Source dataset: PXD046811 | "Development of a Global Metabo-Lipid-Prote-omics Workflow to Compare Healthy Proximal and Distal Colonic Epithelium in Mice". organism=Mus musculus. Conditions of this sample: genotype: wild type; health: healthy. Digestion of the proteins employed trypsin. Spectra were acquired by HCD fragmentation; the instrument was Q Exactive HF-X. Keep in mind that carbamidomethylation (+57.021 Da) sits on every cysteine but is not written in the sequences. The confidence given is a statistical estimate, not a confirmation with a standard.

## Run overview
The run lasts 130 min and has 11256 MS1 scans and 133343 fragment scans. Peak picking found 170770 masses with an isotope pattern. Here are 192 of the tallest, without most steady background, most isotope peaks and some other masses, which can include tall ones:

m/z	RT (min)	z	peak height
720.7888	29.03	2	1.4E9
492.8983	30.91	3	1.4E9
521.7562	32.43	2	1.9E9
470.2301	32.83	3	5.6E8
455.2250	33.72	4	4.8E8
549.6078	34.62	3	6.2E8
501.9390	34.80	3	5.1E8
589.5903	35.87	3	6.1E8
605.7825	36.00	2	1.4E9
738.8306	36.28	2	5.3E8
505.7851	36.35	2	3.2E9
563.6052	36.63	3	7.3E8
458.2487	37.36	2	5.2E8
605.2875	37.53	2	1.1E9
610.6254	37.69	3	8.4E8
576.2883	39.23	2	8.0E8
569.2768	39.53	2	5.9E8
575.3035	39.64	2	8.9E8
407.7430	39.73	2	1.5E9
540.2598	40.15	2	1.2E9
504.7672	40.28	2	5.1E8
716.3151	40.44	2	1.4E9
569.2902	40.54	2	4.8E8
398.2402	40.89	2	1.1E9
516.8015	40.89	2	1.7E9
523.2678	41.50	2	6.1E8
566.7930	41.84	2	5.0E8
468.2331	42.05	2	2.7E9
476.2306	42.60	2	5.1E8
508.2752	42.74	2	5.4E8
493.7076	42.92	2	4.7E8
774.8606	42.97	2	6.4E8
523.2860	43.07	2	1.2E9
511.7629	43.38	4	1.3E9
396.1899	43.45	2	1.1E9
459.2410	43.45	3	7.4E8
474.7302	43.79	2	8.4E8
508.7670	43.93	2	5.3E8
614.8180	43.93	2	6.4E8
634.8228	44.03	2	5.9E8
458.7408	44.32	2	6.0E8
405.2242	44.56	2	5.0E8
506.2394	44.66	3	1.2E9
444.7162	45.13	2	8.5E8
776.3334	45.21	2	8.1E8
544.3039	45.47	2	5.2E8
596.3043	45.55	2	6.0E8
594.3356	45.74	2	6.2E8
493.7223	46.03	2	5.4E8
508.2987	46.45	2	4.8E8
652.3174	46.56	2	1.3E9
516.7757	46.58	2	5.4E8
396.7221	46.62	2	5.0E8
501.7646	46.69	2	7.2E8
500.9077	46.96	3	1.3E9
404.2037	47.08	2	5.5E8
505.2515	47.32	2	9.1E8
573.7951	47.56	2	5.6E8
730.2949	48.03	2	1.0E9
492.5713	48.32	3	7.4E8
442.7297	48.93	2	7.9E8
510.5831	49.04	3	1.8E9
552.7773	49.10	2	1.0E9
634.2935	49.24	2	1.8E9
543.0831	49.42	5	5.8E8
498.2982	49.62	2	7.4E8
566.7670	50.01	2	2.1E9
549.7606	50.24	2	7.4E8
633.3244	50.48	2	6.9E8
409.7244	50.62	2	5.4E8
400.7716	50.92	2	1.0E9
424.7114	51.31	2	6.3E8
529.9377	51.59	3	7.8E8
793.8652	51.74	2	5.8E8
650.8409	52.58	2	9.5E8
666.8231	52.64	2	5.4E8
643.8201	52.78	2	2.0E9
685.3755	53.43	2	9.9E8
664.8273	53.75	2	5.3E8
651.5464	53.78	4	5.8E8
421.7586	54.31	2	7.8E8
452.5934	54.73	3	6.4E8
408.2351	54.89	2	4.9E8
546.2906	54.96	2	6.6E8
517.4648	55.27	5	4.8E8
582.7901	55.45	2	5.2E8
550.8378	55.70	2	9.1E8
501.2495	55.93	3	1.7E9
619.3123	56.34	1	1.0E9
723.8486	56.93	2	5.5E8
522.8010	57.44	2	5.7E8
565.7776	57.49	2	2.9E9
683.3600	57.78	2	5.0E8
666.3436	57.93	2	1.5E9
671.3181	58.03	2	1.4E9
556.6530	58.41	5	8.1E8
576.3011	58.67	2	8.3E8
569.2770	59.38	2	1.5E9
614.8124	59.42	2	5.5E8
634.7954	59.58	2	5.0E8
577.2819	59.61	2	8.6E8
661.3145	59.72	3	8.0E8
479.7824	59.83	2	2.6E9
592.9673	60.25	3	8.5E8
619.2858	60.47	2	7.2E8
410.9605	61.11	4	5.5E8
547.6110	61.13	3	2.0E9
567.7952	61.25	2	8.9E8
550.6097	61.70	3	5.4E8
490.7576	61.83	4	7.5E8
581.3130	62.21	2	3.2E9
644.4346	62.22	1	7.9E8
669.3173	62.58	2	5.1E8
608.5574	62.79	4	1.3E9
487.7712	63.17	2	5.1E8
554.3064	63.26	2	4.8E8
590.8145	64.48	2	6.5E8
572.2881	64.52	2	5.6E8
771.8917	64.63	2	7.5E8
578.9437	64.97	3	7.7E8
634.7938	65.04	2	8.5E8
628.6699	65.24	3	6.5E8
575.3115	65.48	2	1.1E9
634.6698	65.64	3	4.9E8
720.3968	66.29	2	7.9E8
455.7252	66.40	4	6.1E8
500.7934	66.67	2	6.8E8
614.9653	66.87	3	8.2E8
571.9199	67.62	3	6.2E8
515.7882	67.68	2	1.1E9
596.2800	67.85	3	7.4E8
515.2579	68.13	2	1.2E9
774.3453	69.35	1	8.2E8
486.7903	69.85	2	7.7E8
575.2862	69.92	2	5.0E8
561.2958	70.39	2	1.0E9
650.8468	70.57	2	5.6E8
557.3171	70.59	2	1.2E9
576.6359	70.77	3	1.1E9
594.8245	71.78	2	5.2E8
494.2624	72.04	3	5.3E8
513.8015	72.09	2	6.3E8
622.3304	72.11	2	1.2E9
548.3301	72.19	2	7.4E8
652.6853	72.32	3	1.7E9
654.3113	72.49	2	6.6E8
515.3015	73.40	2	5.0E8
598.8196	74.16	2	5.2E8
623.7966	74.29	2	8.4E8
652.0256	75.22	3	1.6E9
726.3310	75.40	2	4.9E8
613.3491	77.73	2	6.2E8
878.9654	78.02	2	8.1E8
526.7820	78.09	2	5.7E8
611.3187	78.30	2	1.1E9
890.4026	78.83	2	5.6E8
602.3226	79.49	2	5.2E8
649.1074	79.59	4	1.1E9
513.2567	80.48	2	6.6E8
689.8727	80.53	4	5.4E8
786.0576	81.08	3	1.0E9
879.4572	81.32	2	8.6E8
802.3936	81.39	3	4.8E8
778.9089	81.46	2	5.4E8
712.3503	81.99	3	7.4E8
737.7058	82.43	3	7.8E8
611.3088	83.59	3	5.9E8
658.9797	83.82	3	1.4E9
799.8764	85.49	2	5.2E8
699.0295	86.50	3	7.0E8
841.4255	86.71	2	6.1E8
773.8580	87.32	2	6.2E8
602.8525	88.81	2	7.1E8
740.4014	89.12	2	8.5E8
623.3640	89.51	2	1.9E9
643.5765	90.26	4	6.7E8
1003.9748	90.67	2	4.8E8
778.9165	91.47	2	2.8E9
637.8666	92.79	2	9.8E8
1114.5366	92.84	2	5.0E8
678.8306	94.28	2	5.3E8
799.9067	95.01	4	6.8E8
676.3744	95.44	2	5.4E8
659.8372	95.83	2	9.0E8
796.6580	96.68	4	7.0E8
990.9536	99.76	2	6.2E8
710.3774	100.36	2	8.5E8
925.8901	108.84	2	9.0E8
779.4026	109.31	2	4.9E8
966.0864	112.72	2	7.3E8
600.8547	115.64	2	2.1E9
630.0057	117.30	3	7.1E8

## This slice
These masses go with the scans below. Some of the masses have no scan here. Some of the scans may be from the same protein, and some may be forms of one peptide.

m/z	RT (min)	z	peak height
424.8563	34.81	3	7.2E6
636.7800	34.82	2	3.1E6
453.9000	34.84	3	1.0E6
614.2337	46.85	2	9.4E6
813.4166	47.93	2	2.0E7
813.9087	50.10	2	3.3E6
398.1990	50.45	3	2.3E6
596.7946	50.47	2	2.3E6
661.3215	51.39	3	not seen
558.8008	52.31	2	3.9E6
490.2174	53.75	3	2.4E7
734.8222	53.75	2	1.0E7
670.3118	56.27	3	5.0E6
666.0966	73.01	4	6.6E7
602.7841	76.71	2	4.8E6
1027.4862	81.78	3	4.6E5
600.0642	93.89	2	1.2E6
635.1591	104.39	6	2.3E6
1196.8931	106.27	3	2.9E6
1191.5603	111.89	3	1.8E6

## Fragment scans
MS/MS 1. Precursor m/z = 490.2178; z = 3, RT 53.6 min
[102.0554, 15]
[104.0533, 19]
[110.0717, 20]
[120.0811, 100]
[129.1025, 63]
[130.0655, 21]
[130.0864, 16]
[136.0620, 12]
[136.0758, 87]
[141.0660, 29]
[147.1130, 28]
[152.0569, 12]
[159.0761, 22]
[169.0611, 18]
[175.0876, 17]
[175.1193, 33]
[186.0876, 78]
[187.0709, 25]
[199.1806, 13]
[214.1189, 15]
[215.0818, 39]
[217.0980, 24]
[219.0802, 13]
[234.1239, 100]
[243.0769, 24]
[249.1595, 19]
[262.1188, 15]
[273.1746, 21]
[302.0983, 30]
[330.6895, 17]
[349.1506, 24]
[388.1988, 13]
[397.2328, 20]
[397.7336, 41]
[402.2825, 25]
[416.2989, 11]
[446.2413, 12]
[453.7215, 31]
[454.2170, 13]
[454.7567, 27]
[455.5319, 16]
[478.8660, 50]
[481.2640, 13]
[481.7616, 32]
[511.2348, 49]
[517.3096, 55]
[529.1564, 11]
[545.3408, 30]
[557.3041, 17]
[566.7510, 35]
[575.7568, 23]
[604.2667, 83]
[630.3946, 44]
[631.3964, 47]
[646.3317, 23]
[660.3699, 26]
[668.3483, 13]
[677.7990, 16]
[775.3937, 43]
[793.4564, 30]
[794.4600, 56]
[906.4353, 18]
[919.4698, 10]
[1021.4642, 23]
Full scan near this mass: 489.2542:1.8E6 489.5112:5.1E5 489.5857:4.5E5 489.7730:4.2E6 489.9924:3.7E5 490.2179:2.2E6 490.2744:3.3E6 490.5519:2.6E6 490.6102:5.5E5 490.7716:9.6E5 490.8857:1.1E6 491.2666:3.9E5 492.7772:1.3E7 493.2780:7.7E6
Rank 1: NFGEDMDDERLK
Match probability: 0.99
From: Polyadenylate-binding protein 1 (Pabpc1, P29341)
Labelled peaks: 102.0554 immonium E | 104.0533 immonium M | 120.0811 immonium F | 129.1025 y_1-H2O | 130.0864 y_1-NH3 | 147.1130 y_1 | 234.1239 a_2 | 262.1188 b_2 | 273.1746 y_4^2+ | 302.0983 int. GED | 330.6895 y_5^2+ | 388.1988 y_6^2+ | 416.2989 y_3 | 453.7215 y_7^2+ | 511.2348 y_8^2+ | 545.3408 y_4 | 566.7510 y_9-H2O^2+ | 575.7568 y_9^2+ | 604.2667 y_10^2+ | 660.3699 y_5 | 677.7990 y_11^2+ | 775.3937 y_6 | 906.4353 y_7 | 1021.4642 y_8

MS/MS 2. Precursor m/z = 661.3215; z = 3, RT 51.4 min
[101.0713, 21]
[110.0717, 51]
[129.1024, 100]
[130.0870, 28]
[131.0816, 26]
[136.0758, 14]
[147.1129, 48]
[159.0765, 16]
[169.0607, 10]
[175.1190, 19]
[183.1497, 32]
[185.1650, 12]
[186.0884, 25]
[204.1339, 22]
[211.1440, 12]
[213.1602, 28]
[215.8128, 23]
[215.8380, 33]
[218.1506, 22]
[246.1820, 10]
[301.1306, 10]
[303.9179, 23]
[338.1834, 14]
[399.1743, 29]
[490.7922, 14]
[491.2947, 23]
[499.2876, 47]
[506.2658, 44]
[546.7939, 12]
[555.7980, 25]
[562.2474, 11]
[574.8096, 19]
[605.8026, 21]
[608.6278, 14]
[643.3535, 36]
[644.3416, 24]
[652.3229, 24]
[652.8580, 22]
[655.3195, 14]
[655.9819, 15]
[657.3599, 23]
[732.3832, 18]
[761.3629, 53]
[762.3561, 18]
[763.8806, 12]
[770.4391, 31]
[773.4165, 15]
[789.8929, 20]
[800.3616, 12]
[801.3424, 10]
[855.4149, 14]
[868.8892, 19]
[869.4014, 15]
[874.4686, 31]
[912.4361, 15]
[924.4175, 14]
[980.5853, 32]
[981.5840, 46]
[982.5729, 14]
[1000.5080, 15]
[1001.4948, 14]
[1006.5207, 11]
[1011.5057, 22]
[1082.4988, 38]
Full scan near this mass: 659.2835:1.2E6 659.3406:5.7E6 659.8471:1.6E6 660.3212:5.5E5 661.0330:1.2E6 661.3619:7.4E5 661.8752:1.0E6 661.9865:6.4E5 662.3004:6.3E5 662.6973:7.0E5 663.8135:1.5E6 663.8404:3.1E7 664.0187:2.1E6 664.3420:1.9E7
Rank 1: SANMDHWQQRFPTHVK
Match probability: 0.90
From: Methionine adenosyltransferase 2 subunit beta (Mat2b, Q99LB6)
Labelled peaks: 101.0713 immonium Q | 110.0717 immonium H | 129.1024 y_1-H2O | 130.0870 y_1-NH3 | 131.0816 a_2 | 147.1129 y_1 | 159.0765 b_2 | 246.1820 y_2 | 608.6278 y_14^3+ | 655.3195 precursor-H2O^3+ | 732.3832 y_11^2+ | 789.8929 y_12^2+ | 800.3616 b_13^2+ | 855.4149 y_13^2+ | 868.8892 b_14^2+ | 912.4361 y_14^2+

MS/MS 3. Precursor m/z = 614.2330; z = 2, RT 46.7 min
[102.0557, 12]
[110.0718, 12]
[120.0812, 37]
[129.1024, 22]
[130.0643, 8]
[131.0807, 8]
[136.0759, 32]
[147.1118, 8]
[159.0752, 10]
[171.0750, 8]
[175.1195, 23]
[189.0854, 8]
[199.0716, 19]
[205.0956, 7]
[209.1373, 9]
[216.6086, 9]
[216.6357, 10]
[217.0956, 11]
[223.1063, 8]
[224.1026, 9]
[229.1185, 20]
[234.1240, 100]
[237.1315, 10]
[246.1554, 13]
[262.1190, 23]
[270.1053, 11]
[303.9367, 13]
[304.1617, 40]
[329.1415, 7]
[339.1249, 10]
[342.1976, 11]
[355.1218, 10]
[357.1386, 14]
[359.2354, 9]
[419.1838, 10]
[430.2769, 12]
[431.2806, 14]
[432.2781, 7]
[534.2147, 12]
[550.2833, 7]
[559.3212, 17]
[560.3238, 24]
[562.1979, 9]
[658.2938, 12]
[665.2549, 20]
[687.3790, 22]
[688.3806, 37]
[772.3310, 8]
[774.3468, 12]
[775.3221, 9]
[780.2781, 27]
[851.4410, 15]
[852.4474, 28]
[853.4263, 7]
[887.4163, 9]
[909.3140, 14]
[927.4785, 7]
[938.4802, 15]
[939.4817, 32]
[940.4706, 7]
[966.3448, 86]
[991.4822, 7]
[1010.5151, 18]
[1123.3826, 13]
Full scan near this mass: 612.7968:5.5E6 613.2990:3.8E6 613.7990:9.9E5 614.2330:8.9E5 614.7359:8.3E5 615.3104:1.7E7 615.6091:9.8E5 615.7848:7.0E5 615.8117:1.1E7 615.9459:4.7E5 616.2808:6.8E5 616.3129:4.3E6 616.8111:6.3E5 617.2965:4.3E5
Against scan 1, this peptide measures about 241.18 Da lighter. Recurring here: scan 1's b_2. Moved by the same mass: scan 1's y_3 to 175.1195 (y_1 here), y_4 to 304.1617 (y_2 here), y_5 to 419.1838 (y_3 here), y_6 to 534.2147 (y_4 here), y_7 to 665.2549 (y_5 here).
Rank 1: NFGEDMDDER
Match probability: 0.99
From: Polyadenylate-binding protein 1 (Pabpc1, P29341)
Labelled peaks: 102.0557 immonium E | 120.0812 immonium F | 175.1195 y_1 | 234.1240 a_2 | 262.1190 b_2 | 304.1617 y_2 | 419.1838 y_3 | 534.2147 y_4 | 665.2549 y_5 | 780.2781 y_6 | 909.3140 y_7 | 966.3448 y_8

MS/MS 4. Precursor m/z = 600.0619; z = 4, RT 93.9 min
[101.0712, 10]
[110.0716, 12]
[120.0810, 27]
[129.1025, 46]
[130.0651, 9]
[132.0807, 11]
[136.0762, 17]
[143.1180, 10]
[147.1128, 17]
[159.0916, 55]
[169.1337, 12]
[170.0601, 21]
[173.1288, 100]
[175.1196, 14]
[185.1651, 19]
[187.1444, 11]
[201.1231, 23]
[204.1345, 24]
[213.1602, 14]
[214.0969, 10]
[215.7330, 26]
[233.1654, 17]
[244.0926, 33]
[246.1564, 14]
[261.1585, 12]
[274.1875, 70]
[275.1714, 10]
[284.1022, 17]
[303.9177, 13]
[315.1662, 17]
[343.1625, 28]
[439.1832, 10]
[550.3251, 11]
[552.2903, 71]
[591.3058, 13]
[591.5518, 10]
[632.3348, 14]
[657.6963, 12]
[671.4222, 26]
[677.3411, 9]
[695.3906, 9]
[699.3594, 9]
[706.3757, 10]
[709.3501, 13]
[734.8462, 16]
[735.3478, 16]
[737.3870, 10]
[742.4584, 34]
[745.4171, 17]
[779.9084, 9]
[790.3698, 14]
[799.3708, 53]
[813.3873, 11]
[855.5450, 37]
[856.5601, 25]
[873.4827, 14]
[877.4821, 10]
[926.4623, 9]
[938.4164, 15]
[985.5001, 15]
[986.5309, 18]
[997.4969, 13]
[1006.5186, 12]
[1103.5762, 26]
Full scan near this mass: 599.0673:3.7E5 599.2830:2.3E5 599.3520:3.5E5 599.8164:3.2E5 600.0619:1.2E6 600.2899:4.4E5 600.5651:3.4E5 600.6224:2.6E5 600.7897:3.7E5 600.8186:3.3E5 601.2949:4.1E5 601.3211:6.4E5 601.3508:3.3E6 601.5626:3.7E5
Rank 1: WNTYFKDNEVLLQIDKDVR with an M+1 precursor
Match probability: 0.85
Alternatives: something else 0.15
From: TBC1 domain family member 13 (Tbc1d13, Q8R3D1)
Labelled peaks: 101.0712 immonium Q | 120.0810 immonium F | 136.0762 immonium Y | 159.0916 immonium W | 175.1196 y_1 | 274.1875 y_2 | 284.1022 b_2-NH3 | 343.1625 int. NEV | 550.3251 y_9^2+ | 632.3348 y_5 | 699.3594 y_17^3+ | 737.3870 y_18^3+ | 745.4171 y_6 | 873.4827 y_7 | 938.4164 b_7-NH3

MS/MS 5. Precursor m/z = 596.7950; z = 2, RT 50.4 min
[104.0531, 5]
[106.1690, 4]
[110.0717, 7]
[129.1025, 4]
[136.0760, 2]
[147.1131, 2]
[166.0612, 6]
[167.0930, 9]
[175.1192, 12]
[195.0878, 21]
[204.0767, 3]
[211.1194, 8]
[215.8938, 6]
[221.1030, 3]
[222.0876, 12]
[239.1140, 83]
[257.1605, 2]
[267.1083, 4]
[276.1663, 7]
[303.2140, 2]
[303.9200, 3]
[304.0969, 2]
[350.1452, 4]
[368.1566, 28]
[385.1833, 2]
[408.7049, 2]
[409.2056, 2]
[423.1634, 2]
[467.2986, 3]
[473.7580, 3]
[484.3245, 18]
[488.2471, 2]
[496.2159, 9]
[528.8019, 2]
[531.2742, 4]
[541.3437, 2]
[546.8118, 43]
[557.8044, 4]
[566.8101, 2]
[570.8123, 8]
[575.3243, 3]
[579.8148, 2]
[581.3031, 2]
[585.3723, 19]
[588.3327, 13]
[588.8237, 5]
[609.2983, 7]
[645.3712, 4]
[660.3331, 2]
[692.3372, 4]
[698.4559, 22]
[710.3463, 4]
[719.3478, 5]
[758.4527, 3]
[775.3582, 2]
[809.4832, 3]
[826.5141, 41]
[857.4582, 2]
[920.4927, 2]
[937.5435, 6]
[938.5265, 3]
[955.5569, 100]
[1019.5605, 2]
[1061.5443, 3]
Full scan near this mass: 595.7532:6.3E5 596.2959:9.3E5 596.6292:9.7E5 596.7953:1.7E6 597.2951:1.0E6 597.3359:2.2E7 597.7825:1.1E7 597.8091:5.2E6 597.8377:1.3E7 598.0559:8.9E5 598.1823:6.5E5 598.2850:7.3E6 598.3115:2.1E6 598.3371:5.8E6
Rank 1: MN(deam)GMLLNDRK
Match probability: 0.85
Alternatives: something else 0.15
From: Polyadenylate-binding protein 1 (Pabpc1, P29341) (or a close relative)
Labelled peaks: 104.0531 immonium M | 129.1025 y_1-H2O | 147.1131 y_1 | 303.2140 y_2 | 304.0969 b_3 | 473.7580 y_8^2+ | 531.2742 y_9^2+ | 645.3712 y_5 | 758.4527 y_6 | 775.3582 b_7 | 1061.5443 y_9

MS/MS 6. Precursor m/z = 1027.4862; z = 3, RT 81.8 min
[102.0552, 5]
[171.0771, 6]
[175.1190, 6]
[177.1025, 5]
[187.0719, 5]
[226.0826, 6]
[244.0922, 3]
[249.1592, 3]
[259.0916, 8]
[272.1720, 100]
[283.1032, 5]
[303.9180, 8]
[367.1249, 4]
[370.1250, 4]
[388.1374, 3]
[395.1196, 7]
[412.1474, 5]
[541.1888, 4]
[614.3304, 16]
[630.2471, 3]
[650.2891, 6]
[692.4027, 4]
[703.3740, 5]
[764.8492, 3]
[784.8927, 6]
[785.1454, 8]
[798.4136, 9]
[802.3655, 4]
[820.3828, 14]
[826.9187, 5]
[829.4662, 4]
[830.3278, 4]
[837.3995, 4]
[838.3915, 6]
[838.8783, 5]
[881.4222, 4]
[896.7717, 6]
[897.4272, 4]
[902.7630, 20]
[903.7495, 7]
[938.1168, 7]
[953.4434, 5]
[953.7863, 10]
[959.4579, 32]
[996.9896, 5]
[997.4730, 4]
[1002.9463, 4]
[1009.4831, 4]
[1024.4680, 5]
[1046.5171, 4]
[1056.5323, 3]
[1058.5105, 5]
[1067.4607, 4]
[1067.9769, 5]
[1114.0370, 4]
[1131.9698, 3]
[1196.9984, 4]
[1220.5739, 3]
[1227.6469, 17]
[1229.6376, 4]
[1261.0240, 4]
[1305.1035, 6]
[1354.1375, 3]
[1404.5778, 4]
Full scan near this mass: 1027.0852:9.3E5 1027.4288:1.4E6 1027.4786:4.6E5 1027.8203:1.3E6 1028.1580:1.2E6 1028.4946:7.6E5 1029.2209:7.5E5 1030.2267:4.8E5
Rank 1: GFP(ox)GPP(ox)GPDGLP(ox)GSM(ox)GPP(ox)GTPSVDHGFLVTR
Match probability: 0.35
Alternatives: something else 0.65
From: Collagen alpha-1(IV) chain (Col4a1, P02463), if the peptide is right
Labelled peaks: 175.1190 y_1 | 177.1025 a_2 | 614.3304 y_11^2+ | 692.4027 y_6 | 798.4136 y_15^2+ | 826.9187 y_16^2+ | 829.4662 y_7 | 959.4579 y_29^3+ | 1024.4680 b_11 | 1114.0370 y_22^2+ | 1227.6469 y_11 | 1305.1035 y_26^2+

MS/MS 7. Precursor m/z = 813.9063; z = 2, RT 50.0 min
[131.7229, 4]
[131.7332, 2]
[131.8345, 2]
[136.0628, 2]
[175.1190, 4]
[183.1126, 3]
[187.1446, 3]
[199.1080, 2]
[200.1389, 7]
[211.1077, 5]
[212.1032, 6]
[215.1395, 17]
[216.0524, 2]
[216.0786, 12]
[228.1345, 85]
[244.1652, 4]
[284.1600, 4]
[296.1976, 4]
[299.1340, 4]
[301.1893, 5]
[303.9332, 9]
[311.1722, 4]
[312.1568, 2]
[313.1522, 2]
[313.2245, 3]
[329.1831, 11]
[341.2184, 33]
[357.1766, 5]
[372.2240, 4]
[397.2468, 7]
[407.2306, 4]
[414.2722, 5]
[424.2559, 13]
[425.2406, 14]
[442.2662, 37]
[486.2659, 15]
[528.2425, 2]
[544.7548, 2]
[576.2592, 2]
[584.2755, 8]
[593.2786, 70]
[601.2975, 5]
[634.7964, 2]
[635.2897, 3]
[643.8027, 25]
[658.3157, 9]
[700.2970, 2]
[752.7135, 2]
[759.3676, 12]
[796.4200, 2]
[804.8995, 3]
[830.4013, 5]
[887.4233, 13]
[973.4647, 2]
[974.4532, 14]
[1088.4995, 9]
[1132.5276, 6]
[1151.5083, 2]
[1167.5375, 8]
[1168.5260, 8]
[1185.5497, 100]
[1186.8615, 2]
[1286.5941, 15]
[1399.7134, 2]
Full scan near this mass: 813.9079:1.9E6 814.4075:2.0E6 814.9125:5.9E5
Rank 1: LNITPNSGATGN(deam)NAGPK
Match probability: 0.95
From: Protein NDRG1 (Ndrg1, Q62433)
Labelled peaks: 187.1446 int. IT-CO | 199.1080 int. TP | 200.1389 a_2 | 211.1077 b_2-NH3 | 212.1032 int. PN | 215.1395 int. IT | 228.1345 b_2 | 244.1652 y_2 | 284.1600 y_3-NH3 | 299.1340 int. PNS | 301.1893 y_3 | 311.1722 int. NIT-H2O | 313.1522 int. TPN | 313.2245 a_3 | 329.1831 int. NIT | 341.2184 b_3 | 372.2240 y_4 | 414.2722 a_4 | 424.2559 b_4-H2O | 425.2406 b_4-NH3 | 442.2662 b_4 | 486.2659 y_5 | 528.2425 int. PNSGAT | 544.7548 y_12^2+ | 593.2786 y_13^2+ | 601.2975 y_6 | 634.7964 y_14-H2O^2+ | 635.2897 y_14-NH3^2+ | 643.8027 y_14^2+ | 658.3157 y_7 | 759.3676 y_8 | 804.8995 precursor-H2O^2+ | 830.4013 y_9 | 887.4233 y_10 | 974.4532 y_11 | 1088.4995 y_12 | 1167.5375 y_13-H2O | 1168.5260 y_13-NH3 | 1185.5497 y_13 | 1286.5941 y_14

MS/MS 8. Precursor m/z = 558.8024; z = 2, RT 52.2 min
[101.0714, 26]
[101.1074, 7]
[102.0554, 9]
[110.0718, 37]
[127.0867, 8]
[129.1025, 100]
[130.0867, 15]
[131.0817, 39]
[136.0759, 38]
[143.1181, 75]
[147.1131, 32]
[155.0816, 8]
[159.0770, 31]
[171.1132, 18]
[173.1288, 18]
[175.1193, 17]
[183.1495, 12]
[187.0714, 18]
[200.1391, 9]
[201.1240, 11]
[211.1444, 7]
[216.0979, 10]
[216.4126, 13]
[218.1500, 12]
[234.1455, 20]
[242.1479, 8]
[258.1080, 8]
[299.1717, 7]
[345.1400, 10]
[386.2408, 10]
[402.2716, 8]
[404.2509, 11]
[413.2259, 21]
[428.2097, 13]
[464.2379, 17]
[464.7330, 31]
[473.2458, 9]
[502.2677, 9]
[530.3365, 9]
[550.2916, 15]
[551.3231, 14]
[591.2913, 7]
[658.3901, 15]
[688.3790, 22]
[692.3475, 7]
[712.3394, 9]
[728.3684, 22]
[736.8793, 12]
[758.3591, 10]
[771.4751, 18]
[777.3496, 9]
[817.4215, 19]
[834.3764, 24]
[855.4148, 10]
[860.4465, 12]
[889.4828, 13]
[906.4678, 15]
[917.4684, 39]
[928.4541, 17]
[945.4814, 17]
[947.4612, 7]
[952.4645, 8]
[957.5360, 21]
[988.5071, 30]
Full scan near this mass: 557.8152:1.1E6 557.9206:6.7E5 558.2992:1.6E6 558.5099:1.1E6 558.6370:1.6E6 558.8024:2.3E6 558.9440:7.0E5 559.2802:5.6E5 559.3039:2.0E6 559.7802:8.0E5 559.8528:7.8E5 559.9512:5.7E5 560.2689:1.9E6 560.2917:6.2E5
Rank 1: KAGPAWMVTR
Match probability: 0.90
From: Microtubule-associated protein 6 (Map6, Q7TSJ2)
Labelled peaks: 101.1074 a_1 | 175.1193 y_1 | 200.1391 b_2 | 550.2916 precursor-NH3^2+ | 860.4465 y_7 | 917.4684 y_8 | 988.5071 y_9
Likely co-fragmented peptide: GIQEHFGLSK, 2+, precursor 558.30. Ions: 147.1131 y_1 | 171.1132 b_2 | 234.1455 y_2 | 299.1717 b_3 | 404.2509 y_4 | 551.3231 y_5 | 688.3790 y_6 | 712.3394 b_6 | 817.4215 y_7 | 945.4814 y_8

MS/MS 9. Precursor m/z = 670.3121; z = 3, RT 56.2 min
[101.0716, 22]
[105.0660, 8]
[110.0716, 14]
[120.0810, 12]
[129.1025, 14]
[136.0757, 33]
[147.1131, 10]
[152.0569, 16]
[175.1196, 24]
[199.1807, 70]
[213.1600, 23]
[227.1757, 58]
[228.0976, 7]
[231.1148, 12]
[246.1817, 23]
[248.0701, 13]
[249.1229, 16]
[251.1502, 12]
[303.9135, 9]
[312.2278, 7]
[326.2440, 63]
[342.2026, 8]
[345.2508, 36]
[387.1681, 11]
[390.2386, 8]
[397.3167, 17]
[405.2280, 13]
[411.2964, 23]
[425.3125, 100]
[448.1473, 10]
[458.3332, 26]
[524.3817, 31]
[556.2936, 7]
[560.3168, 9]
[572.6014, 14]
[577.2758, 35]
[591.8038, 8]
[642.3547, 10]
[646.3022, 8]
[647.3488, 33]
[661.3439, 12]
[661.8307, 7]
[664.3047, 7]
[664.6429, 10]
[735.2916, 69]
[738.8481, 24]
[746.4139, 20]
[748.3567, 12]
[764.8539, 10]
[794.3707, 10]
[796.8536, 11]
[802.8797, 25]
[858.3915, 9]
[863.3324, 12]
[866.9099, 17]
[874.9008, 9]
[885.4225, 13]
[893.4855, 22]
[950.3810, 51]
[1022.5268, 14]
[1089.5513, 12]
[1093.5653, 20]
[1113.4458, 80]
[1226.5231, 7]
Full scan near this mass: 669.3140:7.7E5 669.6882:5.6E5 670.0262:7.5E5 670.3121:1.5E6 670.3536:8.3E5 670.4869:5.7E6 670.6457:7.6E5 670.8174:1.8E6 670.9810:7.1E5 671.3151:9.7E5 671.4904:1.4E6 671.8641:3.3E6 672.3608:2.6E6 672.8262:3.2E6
Rank 1: EFQQSNWHTVGCGFRR
Match probability: 0.90
From: Methionine adenosyltransferase 2 subunit beta (Mat2b, Q99LB6)
Labelled peaks: 101.0716 immonium Q | 110.0716 immonium H | 120.0810 immonium F | 175.1196 y_1 | 249.1229 a_2 | 387.1681 b_3-H2O | 664.3047 precursor-H2O^3+ | 664.6429 precursor-NH3^3+ | 738.8481 y_12^2+ | 794.3707 y_13-NH3^2+ | 802.8797 y_13^2+ | 858.3915 y_14-NH3^2+ | 866.9099 y_14^2+ | 1089.5513 y_9
Likely co-fragmented peptide: SCAEFVSGSQLR, 2+, precursor 670.82. Ions: 248.0701 b_2 | 448.1473 b_4 | 560.3168 y_5 | 647.3488 y_6 | 746.4139 y_7 | 893.4855 y_8 | 1022.5268 y_9 | 1093.5653 y_10

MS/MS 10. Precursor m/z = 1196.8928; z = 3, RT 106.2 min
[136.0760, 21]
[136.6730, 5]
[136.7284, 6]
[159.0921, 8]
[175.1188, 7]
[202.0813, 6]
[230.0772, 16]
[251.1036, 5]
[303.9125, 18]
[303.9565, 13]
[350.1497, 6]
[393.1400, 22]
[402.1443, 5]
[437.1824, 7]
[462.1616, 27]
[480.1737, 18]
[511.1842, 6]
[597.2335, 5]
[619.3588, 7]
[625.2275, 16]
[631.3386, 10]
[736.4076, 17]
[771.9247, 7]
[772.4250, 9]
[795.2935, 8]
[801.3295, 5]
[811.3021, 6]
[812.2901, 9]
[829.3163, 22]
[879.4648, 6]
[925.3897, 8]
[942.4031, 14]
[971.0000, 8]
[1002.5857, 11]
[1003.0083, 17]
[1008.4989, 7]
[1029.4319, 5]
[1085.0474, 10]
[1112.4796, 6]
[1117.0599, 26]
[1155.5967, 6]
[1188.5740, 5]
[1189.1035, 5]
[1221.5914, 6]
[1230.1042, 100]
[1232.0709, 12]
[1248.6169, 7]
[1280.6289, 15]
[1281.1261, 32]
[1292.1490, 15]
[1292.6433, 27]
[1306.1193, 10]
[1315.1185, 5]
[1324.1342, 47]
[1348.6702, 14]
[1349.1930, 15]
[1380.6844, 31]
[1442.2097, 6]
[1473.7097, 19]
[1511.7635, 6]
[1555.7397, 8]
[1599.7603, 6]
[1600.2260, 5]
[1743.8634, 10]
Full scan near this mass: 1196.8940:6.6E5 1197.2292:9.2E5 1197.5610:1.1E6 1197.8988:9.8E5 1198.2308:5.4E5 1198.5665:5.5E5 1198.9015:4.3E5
Rank 1: NDYSYWLSTPEPMPM(ox)SMAPISGDNIRPFISR
Match probability: 0.55
Alternatives: NDYSYWLSTPEPMPMSM(ox)APISGDNIRPFISR 0.40
Localization is not certain.
From: Collagen alpha-1(IV) chain (Col4a1, P02463)
Labelled peaks, assuming the first: 136.0760 immonium Y | 159.0921 immonium W | 175.1188 y_1 | 202.0813 a_2 | 230.0772 b_2 | 251.1036 int. YS | 350.1497 int. YW | 393.1400 b_3 | 437.1824 int. SYW | 462.1616 b_4-H2O | 480.1737 b_4 | 619.3588 y_5 | 625.2275 b_5-H2O | 631.3386 y_11^2+ | 736.4076 y_13^2+ | 771.9247 y_14^2+ | 772.4250 y_14^2+ iso1 | 811.3021 b_6-H2O | 812.2901 b_6-NH3 | 829.3163 b_6 | 942.4031 b_7 | 971.0000 y_18-CH4SO^2+ | 1002.5857 y_8 | 1003.0083 y_18^2+ | 1029.4319 b_8 | 1085.0474 y_20-CH4SO^2+ | 1112.4796 b_9-H2O | 1117.0599 y_20^2+ | 1221.5914 y_22-NH3^2+ | 1230.1042 y_22^2+ | 1248.6169 y_23-CH4SO^2+ | 1280.6289 y_23^2+ | 1281.1261 y_23^2+ iso1 | 1292.1490 y_24-CH4SO^2+ | 1292.6433 y_24-CH4SO^2+ iso1 | 1324.1342 y_24^2+ | 1380.6844 y_25^2+ | 1473.7097 y_26^2+

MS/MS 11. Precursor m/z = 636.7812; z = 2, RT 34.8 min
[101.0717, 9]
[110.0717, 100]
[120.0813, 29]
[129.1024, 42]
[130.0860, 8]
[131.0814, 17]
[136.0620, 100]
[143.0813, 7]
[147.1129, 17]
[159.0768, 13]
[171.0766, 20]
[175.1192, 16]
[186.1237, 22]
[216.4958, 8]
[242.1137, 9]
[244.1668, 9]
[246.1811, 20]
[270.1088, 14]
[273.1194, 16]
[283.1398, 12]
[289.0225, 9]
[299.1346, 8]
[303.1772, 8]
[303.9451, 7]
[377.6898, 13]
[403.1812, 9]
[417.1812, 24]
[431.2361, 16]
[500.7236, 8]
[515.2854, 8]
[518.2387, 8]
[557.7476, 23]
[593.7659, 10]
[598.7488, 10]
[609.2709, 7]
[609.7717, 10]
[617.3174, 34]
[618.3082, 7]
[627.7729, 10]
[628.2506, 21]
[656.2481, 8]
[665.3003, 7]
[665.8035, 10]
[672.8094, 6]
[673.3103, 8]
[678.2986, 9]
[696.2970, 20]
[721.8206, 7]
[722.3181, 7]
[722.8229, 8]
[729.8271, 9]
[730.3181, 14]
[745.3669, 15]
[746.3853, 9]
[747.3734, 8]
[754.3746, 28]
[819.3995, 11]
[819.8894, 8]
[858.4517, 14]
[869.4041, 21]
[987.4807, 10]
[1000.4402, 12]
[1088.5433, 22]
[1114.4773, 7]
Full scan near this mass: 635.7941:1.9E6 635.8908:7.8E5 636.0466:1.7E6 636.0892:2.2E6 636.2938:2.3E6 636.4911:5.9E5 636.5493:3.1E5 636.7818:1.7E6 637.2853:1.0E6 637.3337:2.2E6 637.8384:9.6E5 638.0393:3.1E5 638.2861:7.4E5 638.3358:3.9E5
Relative to scan 2, this peptide measures about 709.39 Da lighter. Shared peaks include scan 2's b_2. Shifted by that mass, divided by the ion's charge: that scan's y_11^2+ to 377.6898 (y_5^2+ here), y_13^2+ to 500.7236 (y_7^2+ here), y_14^2+ to 557.7476 (y_8^2+ here).
Rank 1: SANMDHWQQR
Match probability: 0.99
From: Methionine adenosyltransferase 2 subunit beta (Mat2b, Q99LB6)
Labelled peaks: 101.0717 immonium Q | 110.0717 immonium H | 131.0814 a_2 | 159.0768 b_2 | 175.1192 y_1 | 273.1194 b_3 | 303.1772 y_2 | 377.6898 y_5^2+ | 431.2361 y_3 | 500.7236 y_7^2+ | 557.7476 y_8^2+ | 617.3174 y_4 | 627.7729 precursor-H2O^2+ | 628.2506 a_6 | 656.2481 b_6 | 754.3746 y_5 | 869.4041 y_6 | 1000.4402 y_7 | 1114.4773 y_8
Likely co-fragmented peptide: GKTEIQVNCPK, 2+, precursor 637.33. Ions: 147.1129 y_1 | 186.1237 b_2 | 244.1668 y_2 | 518.2387 y_4 | 745.3669 y_6 | 858.4517 y_7 | 1088.5433 y_9

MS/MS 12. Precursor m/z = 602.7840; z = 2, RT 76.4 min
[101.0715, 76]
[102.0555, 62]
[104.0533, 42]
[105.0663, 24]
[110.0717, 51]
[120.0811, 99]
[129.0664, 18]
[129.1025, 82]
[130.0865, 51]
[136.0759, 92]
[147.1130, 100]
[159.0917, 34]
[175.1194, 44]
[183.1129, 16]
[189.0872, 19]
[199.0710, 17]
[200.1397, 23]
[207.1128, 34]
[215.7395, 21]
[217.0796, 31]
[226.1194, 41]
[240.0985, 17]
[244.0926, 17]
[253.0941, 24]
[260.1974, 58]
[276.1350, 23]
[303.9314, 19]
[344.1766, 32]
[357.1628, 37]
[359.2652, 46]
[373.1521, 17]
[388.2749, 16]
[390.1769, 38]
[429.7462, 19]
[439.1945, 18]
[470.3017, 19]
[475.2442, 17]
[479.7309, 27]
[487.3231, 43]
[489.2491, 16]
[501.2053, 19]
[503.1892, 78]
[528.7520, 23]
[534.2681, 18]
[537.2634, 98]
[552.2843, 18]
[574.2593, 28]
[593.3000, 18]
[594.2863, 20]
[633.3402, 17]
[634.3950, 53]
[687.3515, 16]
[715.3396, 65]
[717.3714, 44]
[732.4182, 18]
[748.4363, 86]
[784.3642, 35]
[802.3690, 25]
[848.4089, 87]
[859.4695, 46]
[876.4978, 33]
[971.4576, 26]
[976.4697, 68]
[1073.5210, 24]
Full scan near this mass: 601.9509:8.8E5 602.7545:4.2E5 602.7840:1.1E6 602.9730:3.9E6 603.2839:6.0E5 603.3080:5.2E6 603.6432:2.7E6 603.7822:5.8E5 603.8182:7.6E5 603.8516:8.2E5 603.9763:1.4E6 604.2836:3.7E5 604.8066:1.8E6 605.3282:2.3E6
Rank 1: MPQMIENWR
Match probability: 0.99
From: Large ribosomal subunit protein mL64 (Gadd45gip1, Q9CR59)
Labelled peaks: 101.0715 immonium Q | 102.0555 immonium E | 104.0533 immonium M | 159.0917 immonium W | 175.1194 y_1 | 344.1766 y_2-NH3 | 357.1628 b_3 | 475.2442 y_3 | 479.7309 y_7-H2O^2+ | 528.7520 y_8-NH3^2+ | 537.2634 y_8^2+ | 717.3714 y_5 | 848.4089 y_6 | 976.4697 y_7 | 1073.5210 y_8
Likely co-fragmented peptide: YSHDVLSEQNFQVLK, 3+, precursor 602.97. Ions: 147.1130 y_1 | 260.1974 y_2 | 359.2652 y_3 | 487.3231 y_4 | 503.1892 b_4 | 634.3950 y_5 | 715.3396 b_6 | 748.4363 y_6 | 876.4978 y_7

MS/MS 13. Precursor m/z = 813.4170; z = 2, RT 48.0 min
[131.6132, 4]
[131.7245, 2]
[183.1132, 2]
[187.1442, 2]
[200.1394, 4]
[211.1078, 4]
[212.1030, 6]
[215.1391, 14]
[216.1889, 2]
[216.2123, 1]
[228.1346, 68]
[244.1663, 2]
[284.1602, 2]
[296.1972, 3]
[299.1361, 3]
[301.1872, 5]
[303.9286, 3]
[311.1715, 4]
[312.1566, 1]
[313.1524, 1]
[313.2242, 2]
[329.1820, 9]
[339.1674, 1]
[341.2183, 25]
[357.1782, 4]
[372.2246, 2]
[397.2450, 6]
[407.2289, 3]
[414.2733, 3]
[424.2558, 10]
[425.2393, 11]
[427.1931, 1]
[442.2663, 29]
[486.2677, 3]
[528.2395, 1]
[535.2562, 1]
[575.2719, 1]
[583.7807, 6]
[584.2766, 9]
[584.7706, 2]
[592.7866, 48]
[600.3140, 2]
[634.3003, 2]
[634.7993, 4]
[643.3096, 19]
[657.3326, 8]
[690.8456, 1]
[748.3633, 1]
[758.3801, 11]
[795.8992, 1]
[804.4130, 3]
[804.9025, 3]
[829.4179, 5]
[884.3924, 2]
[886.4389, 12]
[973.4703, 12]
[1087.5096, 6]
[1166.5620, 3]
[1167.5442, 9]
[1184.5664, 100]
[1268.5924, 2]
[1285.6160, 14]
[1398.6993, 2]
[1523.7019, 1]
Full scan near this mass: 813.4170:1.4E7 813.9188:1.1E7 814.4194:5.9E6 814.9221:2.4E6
Relative to scan 7, this peptide measures about 0.98 Da lighter. Shared peaks include that scan's b_2, b_3, b_4, y_2, y_3, y_4 and y_5. Shifted by that mass: scan 7's y_6 to 600.3140, y_7 to 657.3326, y_8 to 758.3801, y_9 to 829.4179, y_10 to 886.4389.
Rank 1: LNITPNSGATGNNAGPK
Match probability: 0.99
From: Protein NDRG1 (Ndrg1, Q62433)
Labelled peaks: 187.1442 int. IT-CO | 200.1394 a_2 | 211.1078 b_2-NH3 | 212.1030 int. PN | 215.1391 int. IT | 228.1346 b_2 | 244.1663 y_2 | 284.1602 y_3-NH3 | 299.1361 int. PNS | 301.1872 y_3 | 311.1715 int. NIT-H2O | 313.1524 int. TPN | 313.2242 a_3 | 329.1820 int. NIT | 341.2183 b_3 | 372.2246 y_4 | 414.2733 a_4 | 424.2558 b_4-H2O | 425.2393 b_4-NH3 | 427.1931 int. PNSGA | 442.2663 b_4 | 486.2677 y_5 | 528.2395 int. PNSGAT | 535.2562 y_12-H2O^2+ | 583.7807 y_13-H2O^2+ | 584.2766 y_13-NH3^2+ | 592.7866 y_13^2+ | 600.3140 y_6 | 634.3003 y_14-H2O^2+ | 634.7993 y_14-NH3^2+ | 643.3096 y_14^2+ | 657.3326 y_7 | 690.8456 y_15-H2O^2+ | 748.3633 y_16-NH3^2+ | 758.3801 y_8 | 804.4130 precursor-H2O^2+ | 804.9025 precursor-NH3^2+ | 829.4179 y_9 | 886.4389 y_10 | 973.4703 y_11 | 1087.5096 y_12 | 1166.5620 y_13-H2O | 1167.5442 y_13-NH3 | 1184.5664 y_13 | 1268.5924 y_14-NH3 | 1285.6160 y_14 | 1398.6993 y_15

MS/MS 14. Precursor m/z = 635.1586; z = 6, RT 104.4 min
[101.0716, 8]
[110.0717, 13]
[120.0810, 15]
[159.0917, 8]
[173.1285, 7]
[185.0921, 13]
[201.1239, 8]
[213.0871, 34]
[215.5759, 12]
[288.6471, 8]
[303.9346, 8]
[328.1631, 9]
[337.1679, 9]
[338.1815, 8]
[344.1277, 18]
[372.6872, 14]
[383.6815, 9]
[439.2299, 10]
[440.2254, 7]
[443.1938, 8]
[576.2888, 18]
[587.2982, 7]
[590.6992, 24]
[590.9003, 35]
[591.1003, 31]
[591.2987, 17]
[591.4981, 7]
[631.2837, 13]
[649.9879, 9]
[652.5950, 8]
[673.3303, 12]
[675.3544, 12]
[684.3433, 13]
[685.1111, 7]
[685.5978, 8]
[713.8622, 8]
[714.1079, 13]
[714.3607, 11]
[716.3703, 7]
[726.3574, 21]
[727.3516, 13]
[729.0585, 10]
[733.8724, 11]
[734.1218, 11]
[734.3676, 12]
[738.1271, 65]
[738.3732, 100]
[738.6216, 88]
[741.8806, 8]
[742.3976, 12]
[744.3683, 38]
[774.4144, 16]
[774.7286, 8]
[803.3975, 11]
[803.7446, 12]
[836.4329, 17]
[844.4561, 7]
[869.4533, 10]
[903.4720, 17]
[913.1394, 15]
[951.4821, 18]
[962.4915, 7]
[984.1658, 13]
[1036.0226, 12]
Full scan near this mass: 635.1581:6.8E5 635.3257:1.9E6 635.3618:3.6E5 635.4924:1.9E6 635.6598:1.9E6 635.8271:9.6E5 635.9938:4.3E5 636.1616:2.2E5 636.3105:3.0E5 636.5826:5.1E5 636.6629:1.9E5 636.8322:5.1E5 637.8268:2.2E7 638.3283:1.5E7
Rank 1: ISGWTQALPDMVVSHLFGKEEIHNNVEVVHTYR
Match probability: 0.99
From: Protein NDRG1 (Ndrg1, Q62433)
Labelled peaks: 101.0716 immonium Q | 110.0717 immonium H | 120.0810 immonium F | 159.0917 immonium W | 173.1285 a_2 | 201.1239 b_2 | 288.6471 y_4^2+ | 328.1631 int. NNV | 338.1815 y_2 | 344.1277 int. PDM | 439.2299 y_3 | 443.1938 int. PDMV | 576.2888 y_4 | 673.3303 b_6 | 675.3544 y_5 | 684.3433 y_11^2+ | 716.3703 a_7 | 726.3574 b_7-H2O | 727.3516 b_7-NH3 | 744.3683 b_7 | 774.4144 y_6 | 803.3975 y_20^3+ | 836.4329 y_21^3+ | 869.4533 y_22^3+ | 903.4720 y_7 | 913.1394 y_23^3+ | 951.4821 y_24^3+ | 962.4915 y_16^2+ | 1036.0226 y_17^2+

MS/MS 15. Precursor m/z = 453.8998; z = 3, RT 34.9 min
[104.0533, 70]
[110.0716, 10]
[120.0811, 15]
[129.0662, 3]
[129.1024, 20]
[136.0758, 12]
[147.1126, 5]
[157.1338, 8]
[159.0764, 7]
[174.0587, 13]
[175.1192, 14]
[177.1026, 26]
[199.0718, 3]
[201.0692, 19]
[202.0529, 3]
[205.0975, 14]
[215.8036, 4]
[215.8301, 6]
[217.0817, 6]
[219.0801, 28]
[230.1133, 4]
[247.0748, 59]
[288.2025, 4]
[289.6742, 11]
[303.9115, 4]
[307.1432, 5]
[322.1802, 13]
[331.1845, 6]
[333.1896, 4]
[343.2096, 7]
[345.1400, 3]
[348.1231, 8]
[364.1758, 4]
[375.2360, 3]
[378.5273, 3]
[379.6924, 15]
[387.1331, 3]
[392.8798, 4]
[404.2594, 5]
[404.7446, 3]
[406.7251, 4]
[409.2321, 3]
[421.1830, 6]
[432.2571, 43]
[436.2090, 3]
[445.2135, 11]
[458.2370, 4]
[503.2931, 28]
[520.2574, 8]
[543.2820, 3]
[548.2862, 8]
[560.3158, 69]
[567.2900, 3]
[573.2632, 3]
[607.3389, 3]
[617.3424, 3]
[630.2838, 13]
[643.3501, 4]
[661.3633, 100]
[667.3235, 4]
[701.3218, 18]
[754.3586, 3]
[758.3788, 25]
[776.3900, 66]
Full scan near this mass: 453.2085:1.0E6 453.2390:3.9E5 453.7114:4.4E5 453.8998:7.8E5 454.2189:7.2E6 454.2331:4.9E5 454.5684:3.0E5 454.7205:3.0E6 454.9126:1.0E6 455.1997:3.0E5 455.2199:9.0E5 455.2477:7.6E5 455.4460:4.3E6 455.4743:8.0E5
Rank 1: RKTGYSFVNCK
Match probability: 0.90
From: Elongation factor Ts, mitochondrial (Tsfm, Q9CZR8)
Labelled peaks: 120.0811 immonium F | 129.1024 y_1-H2O | 136.0758 immonium Y | 147.1126 y_1 | 307.1432 y_2 | 421.1830 y_3 | 520.2574 y_4 | 667.3235 y_5 | 754.3586 y_6

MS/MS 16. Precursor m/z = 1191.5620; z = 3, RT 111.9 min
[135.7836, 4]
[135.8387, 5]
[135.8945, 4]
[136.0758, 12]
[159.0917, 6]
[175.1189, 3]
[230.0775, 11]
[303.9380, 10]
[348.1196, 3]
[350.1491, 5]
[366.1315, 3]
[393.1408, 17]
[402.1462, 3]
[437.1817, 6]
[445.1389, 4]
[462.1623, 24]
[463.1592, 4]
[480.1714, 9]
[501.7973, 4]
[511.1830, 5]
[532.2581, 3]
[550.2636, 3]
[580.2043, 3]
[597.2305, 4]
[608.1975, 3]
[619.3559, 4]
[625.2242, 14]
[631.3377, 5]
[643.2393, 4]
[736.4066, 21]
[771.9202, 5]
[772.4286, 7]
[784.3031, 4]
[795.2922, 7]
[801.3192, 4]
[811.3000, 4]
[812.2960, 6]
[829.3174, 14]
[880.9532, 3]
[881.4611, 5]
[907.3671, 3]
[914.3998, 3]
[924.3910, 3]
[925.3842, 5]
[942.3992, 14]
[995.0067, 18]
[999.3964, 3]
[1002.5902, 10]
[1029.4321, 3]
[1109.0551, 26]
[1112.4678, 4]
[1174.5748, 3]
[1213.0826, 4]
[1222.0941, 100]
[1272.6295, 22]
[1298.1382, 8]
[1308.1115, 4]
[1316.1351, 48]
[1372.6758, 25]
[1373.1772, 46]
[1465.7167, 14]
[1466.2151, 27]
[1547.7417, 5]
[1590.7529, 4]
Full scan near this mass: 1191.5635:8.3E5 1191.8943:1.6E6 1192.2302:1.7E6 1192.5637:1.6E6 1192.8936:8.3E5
Rank 1: NDYSYWLSTPEPMPMSMAPISGDNIRPFISR
Match probability: 0.99
From: Collagen alpha-1(IV) chain (Col4a1, P02463)
Labelled peaks: 136.0758 immonium Y | 159.0917 immonium W | 175.1189 y_1 | 230.0775 b_2 | 348.1196 int. DYS-H2O | 350.1491 int. YW | 366.1315 int. DYS | 393.1408 b_3 | 437.1817 int. SYW | 462.1623 b_4-H2O | 480.1714 b_4 | 501.7973 y_8^2+ | 550.2636 int. SYWL | 619.3559 y_5 | 625.2242 b_5-H2O | 631.3377 y_11^2+ | 643.2393 b_5 | 736.4066 y_13^2+ | 771.9202 y_14^2+ | 772.4286 y_14^2+ iso1 | 801.3192 a_6 | 811.3000 b_6-H2O | 812.2960 b_6-NH3 | 829.3174 b_6 | 880.9532 y_16^2+ | 881.4611 y_16^2+ iso1 | 914.3998 a_7 | 924.3910 b_7-H2O | 925.3842 b_7-NH3 | 942.3992 b_7 | 995.0067 y_18^2+ | 1002.5902 y_8 | 1029.4321 b_8 | 1109.0551 y_20^2+ | 1112.4678 b_9-H2O | 1213.0826 y_22-H2O^2+ | 1222.0941 y_22^2+ | 1272.6295 y_23^2+ | 1316.1351 y_24^2+ | 1372.6758 y_25^2+ | 1373.1772 y_25^2+ iso1 | 1465.7167 y_26^2+ | 1466.2151 y_26^2+ iso1 | 1590.7529 y_28^2+

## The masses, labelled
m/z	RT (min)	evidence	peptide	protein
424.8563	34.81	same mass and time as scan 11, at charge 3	SANMDHWQQR	Mat2b
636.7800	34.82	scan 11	SANMDHWQQR	Mat2b
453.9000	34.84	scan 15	RKTGYSFVNCK	Tsfm
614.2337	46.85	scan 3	NFGEDMDDER	Pabpc1
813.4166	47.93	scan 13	LNITPNSGATGNNAGPK	Ndrg1
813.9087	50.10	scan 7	LNITPNSGATGN(deam)NAGPK	Ndrg1
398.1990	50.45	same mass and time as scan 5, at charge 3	MN(deam)GMLLNDRK	Pabpc1 (or a close relative)
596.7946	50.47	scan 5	MN(deam)GMLLNDRK	Pabpc1 (or a close relative)
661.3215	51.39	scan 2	SANMDHWQQRFPTHVK	Mat2b
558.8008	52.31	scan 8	KAGPAWMVTR	Map6
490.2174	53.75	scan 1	NFGEDMDDERLK	Pabpc1
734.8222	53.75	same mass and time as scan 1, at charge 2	NFGEDMDDERLK	Pabpc1
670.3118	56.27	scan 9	EFQQSNWHTVGCGFRR	Mat2b
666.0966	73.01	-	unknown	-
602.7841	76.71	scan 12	MPQMIENWR	Gadd45gip1
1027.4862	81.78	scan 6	GFP(ox)GPP(ox)GPDGLP(ox)GSM(ox)GPP(ox)GTPSVDHGFLVTR (only a guess)	Col4a1, if the peptide is right
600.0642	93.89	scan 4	WNTYFKDNEVLLQIDKDVR with an M+1 precursor	Tbc1d13
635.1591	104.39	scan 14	ISGWTQALPDMVVSHLFGKEEIHNNVEVVHTYR	Ndrg1
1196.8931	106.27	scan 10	NDYSYWLSTPEPMPM(ox)SMAPISGDNIRPFISR (site uncertain)	Col4a1
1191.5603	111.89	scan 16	NDYSYWLSTPEPMPMSMAPISGDNIRPFISR	Col4a1

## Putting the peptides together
- Scans 1, 3 and 5: 3 peptides of Polyadenylate-binding protein 1 (Pabpc1, P29341). These scans cover residues 158-167 and 197-208 of its 636 residues. 1 of the peptides could also come from a close relative.
- Scans 2, 9 and 11: 3 peptides of Methionine adenosyltransferase 2 subunit beta (Mat2b, Q99LB6). These scans cover residues 47-62 and 210-225 of its 334 residues.
- Scans 7, 13 and 14: 2 peptides of Protein NDRG1 (Ndrg1, Q62433). These scans cover residues 180-212 and 372-388 of its 394 residues.